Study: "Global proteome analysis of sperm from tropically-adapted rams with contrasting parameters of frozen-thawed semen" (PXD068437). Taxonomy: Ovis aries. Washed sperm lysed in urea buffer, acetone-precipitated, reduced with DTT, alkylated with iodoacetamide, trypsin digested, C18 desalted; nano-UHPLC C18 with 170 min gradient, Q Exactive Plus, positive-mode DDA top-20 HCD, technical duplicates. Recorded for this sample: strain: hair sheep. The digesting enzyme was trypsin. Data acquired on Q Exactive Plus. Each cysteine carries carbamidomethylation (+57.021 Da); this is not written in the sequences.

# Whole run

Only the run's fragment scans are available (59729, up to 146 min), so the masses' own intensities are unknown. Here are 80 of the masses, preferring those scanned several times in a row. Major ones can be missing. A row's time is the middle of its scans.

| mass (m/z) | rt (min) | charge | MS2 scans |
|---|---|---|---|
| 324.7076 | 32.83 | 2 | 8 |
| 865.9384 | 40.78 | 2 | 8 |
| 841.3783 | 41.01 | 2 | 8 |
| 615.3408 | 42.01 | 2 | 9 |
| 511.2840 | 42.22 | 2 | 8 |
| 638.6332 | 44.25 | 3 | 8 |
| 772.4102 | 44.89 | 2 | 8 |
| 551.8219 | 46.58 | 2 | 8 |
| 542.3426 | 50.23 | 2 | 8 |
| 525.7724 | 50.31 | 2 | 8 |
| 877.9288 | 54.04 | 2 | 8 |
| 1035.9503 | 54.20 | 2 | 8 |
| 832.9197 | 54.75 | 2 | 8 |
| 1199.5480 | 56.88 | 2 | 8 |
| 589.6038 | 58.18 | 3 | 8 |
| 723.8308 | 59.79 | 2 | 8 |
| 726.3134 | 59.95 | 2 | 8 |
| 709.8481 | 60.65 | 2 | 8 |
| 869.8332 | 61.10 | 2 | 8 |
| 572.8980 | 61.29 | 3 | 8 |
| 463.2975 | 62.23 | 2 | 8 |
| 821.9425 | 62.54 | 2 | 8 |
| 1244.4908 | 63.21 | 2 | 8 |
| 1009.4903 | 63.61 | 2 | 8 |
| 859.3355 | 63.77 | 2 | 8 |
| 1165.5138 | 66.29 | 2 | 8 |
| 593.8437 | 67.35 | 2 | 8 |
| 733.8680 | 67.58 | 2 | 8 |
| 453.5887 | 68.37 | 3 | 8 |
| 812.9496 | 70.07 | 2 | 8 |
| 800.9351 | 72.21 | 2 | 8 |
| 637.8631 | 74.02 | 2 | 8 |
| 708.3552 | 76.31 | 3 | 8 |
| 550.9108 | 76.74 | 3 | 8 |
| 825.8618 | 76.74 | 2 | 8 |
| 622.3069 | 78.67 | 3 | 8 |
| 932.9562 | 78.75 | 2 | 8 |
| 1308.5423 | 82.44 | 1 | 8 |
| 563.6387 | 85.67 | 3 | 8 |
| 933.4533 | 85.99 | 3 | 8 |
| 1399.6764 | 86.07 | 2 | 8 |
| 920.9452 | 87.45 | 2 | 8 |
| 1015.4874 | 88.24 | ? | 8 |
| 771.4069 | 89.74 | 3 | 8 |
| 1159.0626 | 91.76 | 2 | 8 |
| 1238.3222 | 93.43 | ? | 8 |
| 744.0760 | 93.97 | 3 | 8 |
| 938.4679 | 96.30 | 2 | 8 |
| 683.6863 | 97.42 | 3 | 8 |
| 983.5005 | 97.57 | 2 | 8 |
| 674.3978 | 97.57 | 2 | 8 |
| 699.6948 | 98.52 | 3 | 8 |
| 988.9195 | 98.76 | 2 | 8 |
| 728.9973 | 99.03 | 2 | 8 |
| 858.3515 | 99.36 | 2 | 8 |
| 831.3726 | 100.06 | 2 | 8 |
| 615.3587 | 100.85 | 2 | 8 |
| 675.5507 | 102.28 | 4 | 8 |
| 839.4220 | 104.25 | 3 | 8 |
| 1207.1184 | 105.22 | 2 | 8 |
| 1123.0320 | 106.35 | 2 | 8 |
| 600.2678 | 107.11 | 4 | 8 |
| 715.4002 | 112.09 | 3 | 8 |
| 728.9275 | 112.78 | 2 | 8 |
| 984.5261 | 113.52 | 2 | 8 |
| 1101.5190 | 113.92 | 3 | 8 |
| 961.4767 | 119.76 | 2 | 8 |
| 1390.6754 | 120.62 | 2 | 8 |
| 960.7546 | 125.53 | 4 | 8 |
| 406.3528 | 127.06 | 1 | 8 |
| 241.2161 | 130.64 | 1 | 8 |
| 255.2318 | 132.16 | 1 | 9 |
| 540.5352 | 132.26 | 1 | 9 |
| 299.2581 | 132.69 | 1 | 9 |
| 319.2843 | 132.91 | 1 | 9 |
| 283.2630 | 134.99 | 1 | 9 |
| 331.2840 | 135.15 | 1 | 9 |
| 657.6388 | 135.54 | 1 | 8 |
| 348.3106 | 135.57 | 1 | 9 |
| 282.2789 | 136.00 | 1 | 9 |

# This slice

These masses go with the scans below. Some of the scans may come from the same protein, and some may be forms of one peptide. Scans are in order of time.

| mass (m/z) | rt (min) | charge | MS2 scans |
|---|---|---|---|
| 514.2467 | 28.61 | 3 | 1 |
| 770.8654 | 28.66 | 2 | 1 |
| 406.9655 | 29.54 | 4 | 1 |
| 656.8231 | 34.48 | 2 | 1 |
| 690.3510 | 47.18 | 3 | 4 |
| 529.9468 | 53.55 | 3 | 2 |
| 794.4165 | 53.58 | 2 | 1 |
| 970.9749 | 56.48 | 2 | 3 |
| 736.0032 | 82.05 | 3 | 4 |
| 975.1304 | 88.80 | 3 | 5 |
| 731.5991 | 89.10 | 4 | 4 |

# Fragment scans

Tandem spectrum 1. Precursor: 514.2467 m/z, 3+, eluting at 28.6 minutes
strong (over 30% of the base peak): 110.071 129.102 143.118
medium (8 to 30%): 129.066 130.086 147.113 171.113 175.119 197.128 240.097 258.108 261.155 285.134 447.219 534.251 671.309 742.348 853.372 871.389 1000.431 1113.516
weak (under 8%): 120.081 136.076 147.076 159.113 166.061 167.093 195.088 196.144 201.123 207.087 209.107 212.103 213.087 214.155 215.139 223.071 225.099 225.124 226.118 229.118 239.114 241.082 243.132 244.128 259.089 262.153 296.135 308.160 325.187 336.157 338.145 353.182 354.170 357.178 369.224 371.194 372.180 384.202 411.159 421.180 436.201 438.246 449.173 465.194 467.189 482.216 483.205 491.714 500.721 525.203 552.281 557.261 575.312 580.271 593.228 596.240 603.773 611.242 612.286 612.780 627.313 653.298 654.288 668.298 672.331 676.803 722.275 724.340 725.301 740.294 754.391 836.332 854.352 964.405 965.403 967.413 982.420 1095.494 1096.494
Ion assignments: 147.113 y1 +K | 261.155 y2 +N | 447.219 y4 +GE | 534.251 y5 +S | 671.309 y6 +H | 336.157 y6++ | 742.348 y7 +A | 871.389 y8 +E | 436.201 y8++ | 1000.431 y9 +E | 500.721 y9++ | 1113.516 y10 +I | 557.261 y10++ | 171.113 b2 +AV | 129.102 y1-H2O | 130.086 y1-NH3 | 244.128 y2-NH3 | 653.298 y6-H2O | 654.288 y6-NH3 | 724.340 y7-H2O | 853.372 y8-H2O | 982.420 y9-H2O | 491.714 y9-H2O++ | 1096.494 y10-NH3 | 612.286 y11-H2O++ | 612.780 y11-NH3++ | 676.803 y12-H2O++ | 143.118 a2 | 201.123 int. VE-CO | 207.087 int. HS-H2O | 215.139 int. IE-CO | 225.099 int. HS | 225.124 int. IE-H2O | 229.118 int. VE | 240.097 int. EQ-H2O | 243.132 int. IE | 258.108 int. EQ | 296.135 int. AHS | 338.145 int. EAH | 353.182 int. EQI-H2O | 357.178 int. VEQ | 371.194 int. EQI | 411.159 int. HSGE | 467.189 int. EEAH | 110.071 imm. H
Interpretation: AVEQIEEAHSGENK
Confidence in the match: very high, 99%

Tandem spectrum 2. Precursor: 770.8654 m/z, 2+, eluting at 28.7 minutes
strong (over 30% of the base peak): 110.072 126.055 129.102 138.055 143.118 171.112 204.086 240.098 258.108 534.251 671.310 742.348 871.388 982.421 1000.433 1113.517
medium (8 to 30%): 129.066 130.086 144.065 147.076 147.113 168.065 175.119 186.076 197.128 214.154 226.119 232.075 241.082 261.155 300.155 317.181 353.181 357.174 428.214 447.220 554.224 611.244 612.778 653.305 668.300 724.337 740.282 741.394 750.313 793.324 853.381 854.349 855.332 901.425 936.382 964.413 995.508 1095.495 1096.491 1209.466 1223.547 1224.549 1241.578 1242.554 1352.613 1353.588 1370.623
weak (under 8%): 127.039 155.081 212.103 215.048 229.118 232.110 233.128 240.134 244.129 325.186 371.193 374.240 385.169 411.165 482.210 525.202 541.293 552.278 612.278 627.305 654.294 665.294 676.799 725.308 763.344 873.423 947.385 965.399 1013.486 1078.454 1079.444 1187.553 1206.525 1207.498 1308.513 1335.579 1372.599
The same neutral mass as scan 1, in a different charge state and at about the same time. Recurring here: that scan's y2, y4, y5, y6, y7, y8, y9 and y10.
Ion assignments: 147.113 y1 +K | 261.155 y2 +N | 447.220 y4 +GE | 534.251 y5 +S | 671.310 y6 +H | 742.348 y7 +A | 871.388 y8 +E | 1000.433 y9 +E | 1113.517 y10 +I | 1241.578 y11 +Q | 1370.623 y12 +E | 171.112 b2 +AV | 300.155 b3 +E | 428.214 b4 +Q | 541.293 b5 +I | 129.102 y1-H2O | 130.086 y1-NH3 | 244.129 y2-NH3 | 724.337 y7-H2O | 982.421 y9-H2O | 1096.491 y10-NH3 | 1224.549 y11-NH3 | 612.778 y11-NH3++ | 1352.613 y12-H2O | 1353.588 y12-NH3 | 143.118 a2 | 229.118 int. VE | 240.098 int. EQ-H2O | 258.108 int. EQ | 353.181 int. EQI-H2O | 357.174 int. VEQ | 371.193 int. EQI | 411.165 int. HSGE | 110.072 imm. H
Interpretation: AVEQIEEAHSGENK
Confidence in the match: very high, 99%

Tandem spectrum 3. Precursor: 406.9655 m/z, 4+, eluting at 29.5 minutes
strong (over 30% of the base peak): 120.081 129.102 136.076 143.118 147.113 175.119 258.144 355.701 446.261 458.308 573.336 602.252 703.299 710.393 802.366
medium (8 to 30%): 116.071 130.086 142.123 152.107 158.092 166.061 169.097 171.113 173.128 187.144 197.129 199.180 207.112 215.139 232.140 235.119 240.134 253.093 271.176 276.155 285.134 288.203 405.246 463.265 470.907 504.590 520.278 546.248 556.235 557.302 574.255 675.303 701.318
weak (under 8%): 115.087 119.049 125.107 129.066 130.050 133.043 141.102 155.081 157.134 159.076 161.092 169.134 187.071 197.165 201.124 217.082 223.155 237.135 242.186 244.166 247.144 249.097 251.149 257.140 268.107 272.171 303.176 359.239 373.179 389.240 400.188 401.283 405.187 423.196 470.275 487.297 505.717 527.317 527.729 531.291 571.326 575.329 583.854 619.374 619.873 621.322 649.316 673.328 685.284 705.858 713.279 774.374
Ion assignments: 175.119 y1 +R | 288.203 y2 +I | 401.283 y3 +L | 458.308 y4 +G | 573.336 y5 +D | 710.393 y6 +H | 355.701 y6++ | 705.858 y12++ | 470.907 y12+++ | 504.590 y13+++ +T | 215.139 b2 +LT | 158.092 y1-NH3 | 271.176 y2-NH3 | 197.129 b2-H2O | 187.144 a2 | 423.196 int. HDGL
Interpretation: LTSDRNEVHDGLIR
Confidence in the match: very high, 99%

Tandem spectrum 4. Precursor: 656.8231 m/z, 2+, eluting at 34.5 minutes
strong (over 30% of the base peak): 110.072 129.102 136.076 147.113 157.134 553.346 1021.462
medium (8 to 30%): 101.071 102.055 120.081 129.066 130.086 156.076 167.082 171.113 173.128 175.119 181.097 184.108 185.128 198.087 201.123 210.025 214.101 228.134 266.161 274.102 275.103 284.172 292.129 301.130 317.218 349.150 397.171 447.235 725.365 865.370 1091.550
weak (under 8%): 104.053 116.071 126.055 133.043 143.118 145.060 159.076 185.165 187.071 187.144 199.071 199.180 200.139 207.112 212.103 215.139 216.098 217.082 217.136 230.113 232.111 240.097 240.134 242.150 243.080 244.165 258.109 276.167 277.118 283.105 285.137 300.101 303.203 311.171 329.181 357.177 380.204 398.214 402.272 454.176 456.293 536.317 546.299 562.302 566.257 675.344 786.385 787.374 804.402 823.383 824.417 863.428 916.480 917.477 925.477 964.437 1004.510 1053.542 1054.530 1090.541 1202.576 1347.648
Ion assignments: 147.113 y1 +K | 303.203 y3 +GV | 402.272 y4 +V | 562.302 y5 +C | 725.365 y6 +Y | 925.477 y8 +TV | 1053.542 y10 +GA | 129.102 y1-H2O | 130.086 y1-NH3 | 243.080 b2-NH3 | 300.101 b3-NH3 | 101.071 a1 | 232.111 a2 | 104.053 imm. M | 133.043 imm. C(cam) | 136.076 imm. Y
Interpretation: QMGATVYCVGVK
Confidence in the match: very high, 99%

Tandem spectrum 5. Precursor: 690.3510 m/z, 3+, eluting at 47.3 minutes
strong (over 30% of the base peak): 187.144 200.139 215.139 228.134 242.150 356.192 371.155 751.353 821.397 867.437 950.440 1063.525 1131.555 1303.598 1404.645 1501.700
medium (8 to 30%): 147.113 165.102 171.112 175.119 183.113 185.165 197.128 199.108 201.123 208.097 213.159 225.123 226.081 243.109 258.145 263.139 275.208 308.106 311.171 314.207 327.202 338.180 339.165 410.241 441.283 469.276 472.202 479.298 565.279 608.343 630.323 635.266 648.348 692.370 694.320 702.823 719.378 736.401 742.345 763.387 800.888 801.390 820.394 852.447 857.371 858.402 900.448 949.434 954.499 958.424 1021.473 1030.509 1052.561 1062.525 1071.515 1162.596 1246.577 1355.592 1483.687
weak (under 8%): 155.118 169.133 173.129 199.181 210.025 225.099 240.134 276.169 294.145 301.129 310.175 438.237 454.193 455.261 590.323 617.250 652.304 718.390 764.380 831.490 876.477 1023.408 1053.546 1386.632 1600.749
Ion assignments: 147.113 y1 +K | 275.208 y2 +K | 479.298 y4 +GF | 608.343 y5 +E | 736.401 y6 +Q | 867.437 y7 +M | 1030.509 y8 +Y | 1131.555 y9 +T | 1246.577 y10 +D | 1303.598 y11 +G | 652.304 y11++ | 1404.645 y12 +T | 702.823 y12++ | 1501.700 y13 +P | 751.353 y13++ | 800.888 y14++ +V | 242.150 b2 +LQ | 356.192 b3 +N | 469.276 b4 +I | 718.390 y6-H2O | 719.378 y6-NH3 | 1386.632 y12-H2O | 694.320 y12-NH3++ | 1483.687 y13-H2O | 742.345 y13-H2O++ | 225.123 b2-NH3 | 338.180 b3-H2O | 339.165 b3-NH3 | 441.283 a4 | 327.202 int. NIV | 371.155 int. PTGD | 455.261 int. QNIV | 472.202 int. PTGDT | 635.266 int. PTGDTY | 801.390 y14++ 13C
Interpretation: LQNIVPTGDTYMQEGFKK
Confidence in the match: very high, 99%

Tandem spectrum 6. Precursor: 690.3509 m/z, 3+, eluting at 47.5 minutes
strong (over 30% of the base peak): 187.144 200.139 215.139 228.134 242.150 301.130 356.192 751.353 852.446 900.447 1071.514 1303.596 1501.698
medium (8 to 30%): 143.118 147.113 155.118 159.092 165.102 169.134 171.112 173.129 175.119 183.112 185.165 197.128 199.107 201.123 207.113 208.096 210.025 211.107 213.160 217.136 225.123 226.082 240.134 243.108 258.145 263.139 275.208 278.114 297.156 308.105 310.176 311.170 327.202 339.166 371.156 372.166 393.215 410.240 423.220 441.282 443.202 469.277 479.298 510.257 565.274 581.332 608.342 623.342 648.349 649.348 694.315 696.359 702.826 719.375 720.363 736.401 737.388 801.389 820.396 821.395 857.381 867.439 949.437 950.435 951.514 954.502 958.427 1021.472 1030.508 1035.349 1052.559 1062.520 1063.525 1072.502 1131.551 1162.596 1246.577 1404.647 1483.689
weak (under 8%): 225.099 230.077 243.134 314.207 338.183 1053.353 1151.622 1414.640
The same precursor as scan 5 and at about the same time. Recurring here: that scan's y8, y9, y10, y11, y12, y12++, y13 and y13++.
Ion assignments: 147.113 y1 +K | 275.208 y2 +K | 479.298 y4 +GF | 608.342 y5 +E | 736.401 y6 +Q | 867.439 y7 +M | 1030.508 y8 +Y | 1131.551 y9 +T | 1246.577 y10 +D | 1303.596 y11 +G | 1404.647 y12 +T | 702.826 y12++ | 1501.698 y13 +P | 751.353 y13++ | 242.150 b2 +LQ | 356.192 b3 +N | 469.277 b4 +I | 719.375 y6-NH3 | 694.315 y12-NH3++ | 1483.689 y13-H2O | 225.123 b2-NH3 | 338.183 b3-H2O | 339.166 b3-NH3 | 441.282 a4 | 327.202 int. NIV | 371.156 int. PTGD
Interpretation: LQNIVPTGDTYMQEGFKK
Confidence in the match: very high, 99%

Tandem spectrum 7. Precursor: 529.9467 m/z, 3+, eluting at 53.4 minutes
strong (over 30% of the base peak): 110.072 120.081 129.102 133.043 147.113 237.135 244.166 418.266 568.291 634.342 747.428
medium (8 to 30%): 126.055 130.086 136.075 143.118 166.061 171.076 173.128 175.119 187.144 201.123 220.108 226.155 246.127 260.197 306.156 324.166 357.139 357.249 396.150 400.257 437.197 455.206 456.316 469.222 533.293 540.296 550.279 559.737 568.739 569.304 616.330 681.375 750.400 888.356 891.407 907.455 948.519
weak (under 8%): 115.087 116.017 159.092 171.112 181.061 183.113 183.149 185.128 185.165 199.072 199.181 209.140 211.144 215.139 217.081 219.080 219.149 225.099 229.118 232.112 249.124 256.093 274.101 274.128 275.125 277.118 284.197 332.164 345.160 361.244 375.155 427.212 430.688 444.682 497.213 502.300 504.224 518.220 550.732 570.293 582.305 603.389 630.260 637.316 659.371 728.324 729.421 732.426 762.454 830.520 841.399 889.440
Ion assignments: 147.113 y1 +K | 260.197 y2 +L | 361.244 y3 +T | 418.266 y4 +G | 533.293 y5 +D | 634.342 y6 +T | 747.428 y7 +L | 907.455 y8 +C | 237.135 b2 +VH | 324.166 b3 +S | 455.206 b4 +M | 568.291 b5 +I | 681.375 b6 +I | 841.399 b7 +C | 129.102 y1-H2O | 130.086 y1-NH3 | 400.257 y4-H2O | 201.123 y4-NH3++ | 616.330 y6-H2O | 729.421 y7-H2O | 889.440 y8-H2O | 306.156 b3-H2O | 437.197 b4-H2O | 550.279 b5-H2O | 209.140 a2 | 427.212 a4 | 540.296 a5 | 187.144 int. LT-CO | 199.072 int. TD-H2O | 215.139 int. LT | 217.081 int. TD | 219.080 int. SM | 225.099 int. HS | 256.093 int. TDG-H2O | 274.101 int. TDG | 332.164 int. SMI | 469.222 int. HSMI | 110.072 imm. H | 133.043 imm. C(cam)
Interpretation: VHSMIICLTDGTLK
Confidence in the match: very high, 99%

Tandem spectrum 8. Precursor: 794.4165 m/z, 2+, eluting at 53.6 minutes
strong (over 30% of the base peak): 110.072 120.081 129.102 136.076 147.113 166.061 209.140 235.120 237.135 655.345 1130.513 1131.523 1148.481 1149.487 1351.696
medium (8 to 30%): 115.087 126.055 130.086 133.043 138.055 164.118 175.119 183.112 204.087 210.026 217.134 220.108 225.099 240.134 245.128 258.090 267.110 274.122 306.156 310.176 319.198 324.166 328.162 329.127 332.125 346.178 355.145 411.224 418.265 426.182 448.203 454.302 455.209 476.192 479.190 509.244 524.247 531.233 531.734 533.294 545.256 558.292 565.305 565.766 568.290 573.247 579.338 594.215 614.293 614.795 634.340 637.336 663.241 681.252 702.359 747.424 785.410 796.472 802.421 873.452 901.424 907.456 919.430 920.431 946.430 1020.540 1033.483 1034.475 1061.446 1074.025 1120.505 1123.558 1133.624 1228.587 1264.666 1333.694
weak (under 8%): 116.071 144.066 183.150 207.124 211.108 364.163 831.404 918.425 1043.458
The same neutral mass as scan 7, in a different charge state and at about the same time. Recurring here: that scan's b4, b5, y1, y4, y5, y6, y7 and y8.
Ion assignments: 147.113 y1 +K | 418.265 y4 +GTL | 533.294 y5 +D | 634.340 y6 +T | 747.424 y7 +L | 907.456 y8 +C | 1020.540 y9 +I | 1133.624 y10 +I | 1264.666 y11 +M | 1351.696 y12 +S | 237.135 b2 +VH | 324.166 b3 +S | 455.209 b4 +M | 568.290 b5 +I | 614.293 b11++ | 129.102 y1-H2O | 130.086 y1-NH3 | 1333.694 y12-H2O | 306.156 b3-H2O | 209.140 a2 | 785.410 p-H2O++ | 110.072 imm. H | 133.043 imm. C(cam)
Interpretation: VHSMIICLTDGTLK
Confidence in the match: very high, 99%

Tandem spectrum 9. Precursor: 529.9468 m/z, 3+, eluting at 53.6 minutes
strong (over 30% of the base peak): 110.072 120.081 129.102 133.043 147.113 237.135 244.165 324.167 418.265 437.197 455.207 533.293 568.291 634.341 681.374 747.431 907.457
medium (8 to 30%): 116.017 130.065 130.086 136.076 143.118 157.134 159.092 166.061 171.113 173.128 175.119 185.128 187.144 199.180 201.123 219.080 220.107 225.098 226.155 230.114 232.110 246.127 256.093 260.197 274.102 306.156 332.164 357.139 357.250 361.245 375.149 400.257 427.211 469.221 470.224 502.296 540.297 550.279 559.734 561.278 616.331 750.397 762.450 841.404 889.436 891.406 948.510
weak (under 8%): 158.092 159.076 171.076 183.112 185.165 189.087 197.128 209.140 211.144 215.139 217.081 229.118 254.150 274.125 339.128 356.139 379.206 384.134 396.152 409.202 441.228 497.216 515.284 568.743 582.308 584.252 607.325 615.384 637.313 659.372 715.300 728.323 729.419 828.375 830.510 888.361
Same neutral mass as scan 8, at another charge and at about the same time. Recurring here: that scan's b4, b5, y1, y4, y5, y6, y7 and y8.
Ion assignments: 147.113 y1 +K | 260.197 y2 +L | 361.245 y3 +T | 418.265 y4 +G | 533.293 y5 +D | 634.341 y6 +T | 747.431 y7 +L | 907.457 y8 +C | 237.135 b2 +VH | 324.167 b3 +S | 455.207 b4 +M | 568.291 b5 +I | 681.374 b6 +I | 841.404 b7 +C | 129.102 y1-H2O | 130.086 y1-NH3 | 400.257 y4-H2O | 201.123 y4-NH3++ | 515.284 y5-H2O | 616.331 y6-H2O | 729.419 y7-H2O | 306.156 b3-H2O | 437.197 b4-H2O | 550.279 b5-H2O | 209.140 a2 | 427.211 a4 | 540.297 a5 | 159.076 int. GT | 187.144 int. LT-CO | 189.087 int. TD-CO | 197.128 int. LT-H2O | 215.139 int. LT | 217.081 int. TD | 219.080 int. SM | 225.098 int. HS | 246.127 int. IC-CO | 256.093 int. TDG-H2O | 274.102 int. TDG | 274.125 int. IC | 332.164 int. SMI | 356.139 int. HSM | 375.149 int. TDGT | 469.221 int. HSMI | 110.072 imm. H | 133.043 imm. C(cam)
Interpretation: VHSMIICLTDGTLK
Confidence in the match: very high, 99%

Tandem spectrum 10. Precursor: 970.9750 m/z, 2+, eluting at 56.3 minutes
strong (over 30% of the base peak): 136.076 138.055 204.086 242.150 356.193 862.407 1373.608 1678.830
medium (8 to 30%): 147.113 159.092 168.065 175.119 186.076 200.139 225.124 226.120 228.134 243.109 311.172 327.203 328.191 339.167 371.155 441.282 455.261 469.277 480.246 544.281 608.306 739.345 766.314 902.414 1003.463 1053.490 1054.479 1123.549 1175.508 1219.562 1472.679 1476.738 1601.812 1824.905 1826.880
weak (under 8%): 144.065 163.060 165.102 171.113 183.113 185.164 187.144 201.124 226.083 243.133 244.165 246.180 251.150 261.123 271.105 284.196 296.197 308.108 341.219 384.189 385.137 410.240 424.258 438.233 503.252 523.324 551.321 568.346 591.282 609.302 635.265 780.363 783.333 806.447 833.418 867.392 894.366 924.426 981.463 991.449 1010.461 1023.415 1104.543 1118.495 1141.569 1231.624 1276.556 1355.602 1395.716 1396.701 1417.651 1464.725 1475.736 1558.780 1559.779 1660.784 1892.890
Compared with scan 6, this peptide measures about 128.10 Da lighter. Shared peaks include scan 6's b2, b3, b4 and y1. Moved by the same mass: that scan's y5 to 480.246 (y4 here), y6 to 608.306 (y5 here), y7 to 739.345 (y6 here), y8 to 902.414 (y7 here), y9 to 1003.463 (y8 here).
Ion assignments: 147.113 y1 +K | 480.246 y4 +EGF | 608.306 y5 +Q | 739.345 y6 +M | 902.414 y7 +Y | 1003.463 y8 +T | 1118.495 y9 +D | 1175.508 y10 +G | 1276.556 y11 +T | 1373.608 y12 +P | 1472.679 y13 +V | 242.150 b2 +LQ | 356.193 b3 +N | 469.277 b4 +I | 568.346 b5 +V | 591.282 y5-NH3 | 1355.602 y12-H2O | 225.124 b2-NH3 | 339.167 b3-NH3 | 551.321 b5-NH3 | 806.447 b8-NH3 | 441.282 a4 | 327.203 int. NIV | 371.155 int. PTGD | 424.258 int. NIVP | 455.261 int. QNIV | 635.265 int. PTGDTY | 136.076 imm. Y
Interpretation: LQNIVPTGDTYMQEGFK
Confidence in the match: very high, 99%

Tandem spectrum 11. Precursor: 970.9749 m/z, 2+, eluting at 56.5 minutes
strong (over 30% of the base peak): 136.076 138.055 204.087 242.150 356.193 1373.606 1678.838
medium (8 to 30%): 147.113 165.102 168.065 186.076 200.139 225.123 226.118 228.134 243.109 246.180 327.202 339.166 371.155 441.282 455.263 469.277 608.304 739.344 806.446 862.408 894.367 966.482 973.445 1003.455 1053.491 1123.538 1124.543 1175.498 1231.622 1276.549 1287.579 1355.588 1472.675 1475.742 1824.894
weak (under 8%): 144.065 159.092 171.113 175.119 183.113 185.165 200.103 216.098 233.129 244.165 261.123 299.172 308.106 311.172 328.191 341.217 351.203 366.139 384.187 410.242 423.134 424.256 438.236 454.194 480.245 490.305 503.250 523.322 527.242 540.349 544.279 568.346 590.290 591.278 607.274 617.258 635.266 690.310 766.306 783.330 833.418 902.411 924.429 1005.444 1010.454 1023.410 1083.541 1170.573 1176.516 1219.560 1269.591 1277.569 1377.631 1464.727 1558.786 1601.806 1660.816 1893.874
Same precursor as scan 10 and at about the same time. Shared peaks include scan 10's y5, y6, y7, y8, y10, y11, y12 and y13.
Ion assignments: 147.113 y1 +K | 351.203 y3 +GF | 480.245 y4 +E | 608.304 y5 +Q | 739.344 y6 +M | 902.411 y7 +Y | 1003.455 y8 +T | 1175.498 y10 +GD | 1276.549 y11 +T | 1373.606 y12 +P | 1472.675 y13 +V | 242.150 b2 +LQ | 356.193 b3 +N | 469.277 b4 +I | 568.346 b5 +V | 590.290 y5-H2O | 591.278 y5-NH3 | 1355.588 y12-H2O | 225.123 b2-NH3 | 339.166 b3-NH3 | 806.446 b8-NH3 | 441.282 a4 | 540.349 a5 | 327.202 int. NIV | 371.155 int. PTGD | 424.256 int. NIVP | 455.263 int. QNIV | 635.266 int. PTGDTY | 136.076 imm. Y
Interpretation: LQNIVPTGDTYMQEGFK
Confidence in the match: very high, 99%

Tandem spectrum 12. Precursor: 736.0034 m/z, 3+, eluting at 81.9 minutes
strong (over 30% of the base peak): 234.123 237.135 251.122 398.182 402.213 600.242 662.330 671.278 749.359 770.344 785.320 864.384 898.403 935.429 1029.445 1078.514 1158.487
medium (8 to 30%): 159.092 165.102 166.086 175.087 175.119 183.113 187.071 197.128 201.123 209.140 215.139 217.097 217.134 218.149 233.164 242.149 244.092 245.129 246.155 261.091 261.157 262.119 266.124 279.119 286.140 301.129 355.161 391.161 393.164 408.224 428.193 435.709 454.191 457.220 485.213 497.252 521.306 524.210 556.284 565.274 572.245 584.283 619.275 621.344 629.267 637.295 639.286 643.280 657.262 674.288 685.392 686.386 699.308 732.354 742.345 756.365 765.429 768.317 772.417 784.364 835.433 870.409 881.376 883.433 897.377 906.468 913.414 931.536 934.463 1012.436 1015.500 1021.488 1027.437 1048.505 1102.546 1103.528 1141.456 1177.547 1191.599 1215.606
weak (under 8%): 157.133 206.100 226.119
Ion assignments: 166.086 y1 +F | 402.213 y3 +HV | 565.274 y4 +Y | 662.330 y5 +P | 749.359 y6 +S | 864.384 y7 +D | 935.429 y8 +A | 1048.505 y9 +I | 1177.547 y10 +E | 262.119 b2 +NF | 391.161 b3 +E | 657.262 b5 +EH | 785.320 b6 +Q | 393.164 b6++ | 898.403 b7 +L | 1029.445 b8 +M | 1158.487 b9 +E | 881.376 b7-NH3 | 1141.456 b9-NH3 | 234.123 a2 | 629.267 a5 | 870.409 a7 | 398.182 int. PYH | 485.213 int. SPYH | 497.252 int. PYHV | 524.210 int. EEHQ
Interpretation: NFEEHQLMEIADSPYHVF
Confidence in the match: very high, 99%

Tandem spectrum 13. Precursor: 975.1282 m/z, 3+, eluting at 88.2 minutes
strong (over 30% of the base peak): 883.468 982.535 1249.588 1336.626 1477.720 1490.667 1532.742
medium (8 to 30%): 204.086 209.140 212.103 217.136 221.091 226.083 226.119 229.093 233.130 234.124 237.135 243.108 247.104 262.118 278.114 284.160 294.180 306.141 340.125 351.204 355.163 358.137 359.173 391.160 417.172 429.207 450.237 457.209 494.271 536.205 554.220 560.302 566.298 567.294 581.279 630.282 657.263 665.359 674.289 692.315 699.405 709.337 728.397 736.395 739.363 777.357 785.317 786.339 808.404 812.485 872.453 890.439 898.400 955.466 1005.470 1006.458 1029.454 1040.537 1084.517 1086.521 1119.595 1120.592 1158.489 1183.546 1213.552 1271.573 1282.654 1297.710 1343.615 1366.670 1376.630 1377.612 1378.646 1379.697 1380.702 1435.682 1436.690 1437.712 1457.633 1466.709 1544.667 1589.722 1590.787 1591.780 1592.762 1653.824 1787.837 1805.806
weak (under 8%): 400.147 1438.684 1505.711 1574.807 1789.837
Against scan 12, the neutral mass is about 717.37 Da heavier. The peaks in common include that scan's b2, b3, b5, b6, b7, b8 and b9. Shifted by that mass: scan 12's y1 to 883.468 (y8 here), y3 to 1119.595 (y10 here), y4 to 1282.654 (y11 here), y5 to 1379.697 (y12 here).
Ion assignments: 294.180 y2 +FK | 351.204 y3 +G | 566.298 y5 +SQ | 665.359 y6 +V | 736.395 y7 +A | 883.468 y8 +F | 982.535 y9 +V | 1119.595 y10 +H | 560.302 y10++ | 1282.654 y11 +Y | 1379.697 y12 +P | 262.118 b2 +NF | 391.160 b3 +E | 657.263 b5 +EH | 785.317 b6 +Q | 898.400 b7 +L | 1029.454 b8 +M | 1158.489 b9 +E | 1271.573 b10 +I | 1457.633 b12 +AD | 1544.667 b13 +S | 234.124 a2 | 1120.592 y10 13C | 1380.702 y12 13C
Interpretation: NFEEHQLMEIADSPYHVFAVSQGFK
Confidence in the match: very high, 99%

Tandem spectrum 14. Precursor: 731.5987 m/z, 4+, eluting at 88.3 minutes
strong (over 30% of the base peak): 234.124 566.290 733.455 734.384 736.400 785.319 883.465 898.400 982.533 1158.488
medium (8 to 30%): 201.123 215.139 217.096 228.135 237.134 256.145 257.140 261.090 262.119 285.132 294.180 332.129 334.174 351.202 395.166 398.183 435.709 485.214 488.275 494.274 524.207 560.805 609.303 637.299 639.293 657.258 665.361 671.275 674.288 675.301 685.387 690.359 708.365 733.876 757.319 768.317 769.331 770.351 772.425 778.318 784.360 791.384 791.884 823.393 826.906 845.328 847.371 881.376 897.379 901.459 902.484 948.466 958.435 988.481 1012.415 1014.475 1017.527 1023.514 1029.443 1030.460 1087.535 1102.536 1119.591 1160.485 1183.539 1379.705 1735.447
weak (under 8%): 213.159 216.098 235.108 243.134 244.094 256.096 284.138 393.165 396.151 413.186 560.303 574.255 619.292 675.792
Same neutral mass as scan 13, in a different charge state and at about the same time. Shared peaks include that scan's y5, y6, y7, y8, y9, y10, y10++ and y12.
Ion assignments: 294.180 y2 +FK | 351.202 y3 +G | 566.290 y5 +SQ | 665.361 y6 +V | 736.400 y7 +A | 883.465 y8 +F | 982.533 y9 +V | 1119.591 y10 +H | 560.303 y10++ | 1379.705 y12 +PY | 690.359 y12++ | 733.876 y13++ +S | 791.384 y14++ +D | 826.906 y15++ +A | 262.119 b2 +NF | 657.258 b5 +EEH | 785.319 b6 +Q | 393.165 b6++ | 898.400 b7 +L | 1029.443 b8 +M | 1158.488 b9 +E | 334.174 y3-NH3 | 881.376 b7-NH3 | 1012.415 b8-NH3 | 234.124 a2 | 757.319 a6 | 215.139 int. EI-CO | 216.098 int. SQ | 237.134 int. HV | 243.134 int. EI | 261.090 int. ME | 395.166 int. EHQ | 396.151 int. EEH | 398.183 int. PYH | 485.214 int. SPYH | 524.207 int. EEHQ | 734.384 y13++ 13C | 791.884 y14++ 13C
Interpretation: NFEEHQLMEIADSPYHVFAVSQGFK
Confidence in the match: very high, 99%

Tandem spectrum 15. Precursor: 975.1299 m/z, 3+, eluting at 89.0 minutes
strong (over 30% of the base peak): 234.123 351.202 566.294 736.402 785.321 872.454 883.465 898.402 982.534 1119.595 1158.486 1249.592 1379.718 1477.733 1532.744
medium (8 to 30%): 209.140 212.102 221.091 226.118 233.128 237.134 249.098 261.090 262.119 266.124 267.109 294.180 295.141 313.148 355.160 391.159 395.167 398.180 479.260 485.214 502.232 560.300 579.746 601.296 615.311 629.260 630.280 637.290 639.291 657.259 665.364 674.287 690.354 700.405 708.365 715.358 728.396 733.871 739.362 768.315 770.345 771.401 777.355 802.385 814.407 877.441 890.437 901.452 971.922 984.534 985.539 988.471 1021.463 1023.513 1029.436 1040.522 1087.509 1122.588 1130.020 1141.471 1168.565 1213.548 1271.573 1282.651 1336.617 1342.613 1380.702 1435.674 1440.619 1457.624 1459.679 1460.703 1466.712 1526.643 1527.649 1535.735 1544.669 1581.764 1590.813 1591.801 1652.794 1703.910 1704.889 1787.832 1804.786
The same neutral mass as scan 14, at another charge. Recurring here: that scan's y7, y8, y9, y10, y10++, y12, y12++ and y13++.
Ion assignments: 294.180 y2 +FK | 351.202 y3 +G | 479.260 y4 +Q | 566.294 y5 +S | 665.364 y6 +V | 736.402 y7 +A | 883.465 y8 +F | 982.534 y9 +V | 1119.595 y10 +H | 560.300 y10++ | 1282.651 y11 +Y | 1379.718 y12 +P | 690.354 y12++ | 733.871 y13++ +S | 1581.764 y14 +D | 1652.794 y15 +A | 262.119 b2 +NF | 391.159 b3 +E | 657.259 b5 +EH | 785.321 b6 +Q | 898.402 b7 +L | 1029.436 b8 +M | 1158.486 b9 +E | 579.746 b9++ | 1271.573 b10 +I | 1342.613 b11 +A | 1457.624 b12 +D | 1544.669 b13 +S | 1804.786 b15 +PY | 1130.020 b19++ | 1141.471 b9-NH3 | 1440.619 b12-NH3 | 1526.643 b13-H2O | 1527.649 b13-NH3 | 234.123 a2 | 209.140 int. HV-CO | 237.134 int. HV | 249.098 int. EH-H2O | 261.090 int. ME | 266.124 int. HQ | 267.109 int. EH | 395.167 int. EHQ | 398.180 int. PYH | 485.214 int. SPYH | 502.232 int. QLME | 715.358 int. PYHVFA
Interpretation: NFEEHQLMEIADSPYHVFAVSQGFK
Confidence in the match: very high, 99%
Further peaks fit a co-eluting peptide: YGAPGGTPQEFILLPEEHITGIYGAYK/3 at m/z 974.50, with 221.091 b2 | 601.296 y5 | 771.401 y7 | 872.454 y8 | 985.539 y9 | 1122.588 y10 | 1477.733 y13 | 1590.813 y14

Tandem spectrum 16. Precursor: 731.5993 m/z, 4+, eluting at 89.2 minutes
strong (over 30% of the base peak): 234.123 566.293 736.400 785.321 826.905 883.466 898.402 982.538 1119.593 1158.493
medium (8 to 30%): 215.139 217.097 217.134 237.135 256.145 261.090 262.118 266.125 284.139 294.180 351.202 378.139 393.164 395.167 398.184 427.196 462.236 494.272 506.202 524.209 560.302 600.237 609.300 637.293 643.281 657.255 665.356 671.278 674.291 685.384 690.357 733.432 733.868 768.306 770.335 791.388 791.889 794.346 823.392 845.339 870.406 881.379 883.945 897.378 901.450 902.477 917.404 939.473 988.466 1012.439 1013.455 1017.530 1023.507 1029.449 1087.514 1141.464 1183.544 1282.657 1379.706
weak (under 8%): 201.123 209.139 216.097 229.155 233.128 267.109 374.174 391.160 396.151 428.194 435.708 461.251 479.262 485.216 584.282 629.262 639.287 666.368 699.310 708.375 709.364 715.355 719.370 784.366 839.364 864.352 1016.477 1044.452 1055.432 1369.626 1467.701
The same neutral mass as scan 15, at another charge and at about the same time. The peaks in common include scan 15's y8, y9, y10, y10++, y11, y12, y12++ and y13++.
Ion assignments: 294.180 y2 +FK | 351.202 y3 +G | 479.262 y4 +Q | 566.293 y5 +S | 665.356 y6 +V | 736.400 y7 +A | 883.466 y8 +F | 982.538 y9 +V | 1119.593 y10 +H | 560.302 y10++ | 1282.657 y11 +Y | 1379.706 y12 +P | 690.357 y12++ | 733.868 y13++ +S | 791.388 y14++ +D | 826.905 y15++ +A | 262.118 b2 +NF | 391.160 b3 +E | 657.255 b5 +EH | 785.321 b6 +Q | 393.164 b6++ | 898.402 b7 +L | 1029.449 b8 +M | 1158.493 b9 +E | 461.251 y4-H2O | 462.236 y4-NH3 | 719.370 y7-NH3 | 881.379 b7-NH3 | 1141.464 b9-NH3 | 234.123 a2 | 629.262 a5 | 870.406 a7 | 209.139 int. HV-CO | 216.097 int. SQ | 237.135 int. HV | 261.090 int. ME | 266.125 int. HQ | 267.109 int. EH | 374.174 int. LME | 378.139 int. EEH-H2O | 395.167 int. EHQ | 396.151 int. EEH | 398.184 int. PYH | 485.216 int. SPYH | 524.209 int. EEHQ | 715.355 int. PYHVFA | 791.889 y14++ 13C
Interpretation: NFEEHQLMEIADSPYHVFAVSQGFK
Confidence in the match: very high, 99%

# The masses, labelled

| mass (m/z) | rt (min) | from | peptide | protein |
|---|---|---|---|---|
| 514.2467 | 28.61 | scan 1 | AVEQIEEAHSGENK | Annexin (A0A835ZK79) |
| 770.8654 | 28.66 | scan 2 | AVEQIEEAHSGENK | Annexin (A0A835ZK79) |
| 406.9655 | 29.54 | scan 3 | LTSDRNEVHDGLIR | Annexin (A0A835ZK79) |
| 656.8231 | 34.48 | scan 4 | QMGATVYCVGVK | Annexin (A0A835ZK79) |
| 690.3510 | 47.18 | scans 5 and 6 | LQNIVPTGDTYMQEGFKK | Annexin (A0A835ZK79) |
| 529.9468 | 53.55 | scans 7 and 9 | VHSMIICLTDGTLK | Annexin (A0A835ZK79) |
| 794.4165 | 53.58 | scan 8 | VHSMIICLTDGTLK | Annexin (A0A835ZK79) |
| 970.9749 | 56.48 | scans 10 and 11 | LQNIVPTGDTYMQEGFK | Annexin (A0A835ZK79) |
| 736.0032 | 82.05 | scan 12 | NFEEHQLMEIADSPYHVF | Annexin (A0A835ZK79) |
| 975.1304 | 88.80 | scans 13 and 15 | NFEEHQLMEIADSPYHVFAVSQGFK | Annexin (A0A835ZK79) |
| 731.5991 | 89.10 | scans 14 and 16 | NFEEHQLMEIADSPYHVFAVSQGFK | Annexin (A0A835ZK79) |

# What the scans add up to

- Scans 1, 2, 3, 4, 5, 6, 7, 8, 9, 10, 11, 12, 13, 14, 15 and 16: 8 peptides of Annexin (JEQ12_013049, A0A835ZK79). These scans cover residues 138-197 and 213-249 of its 901 residues.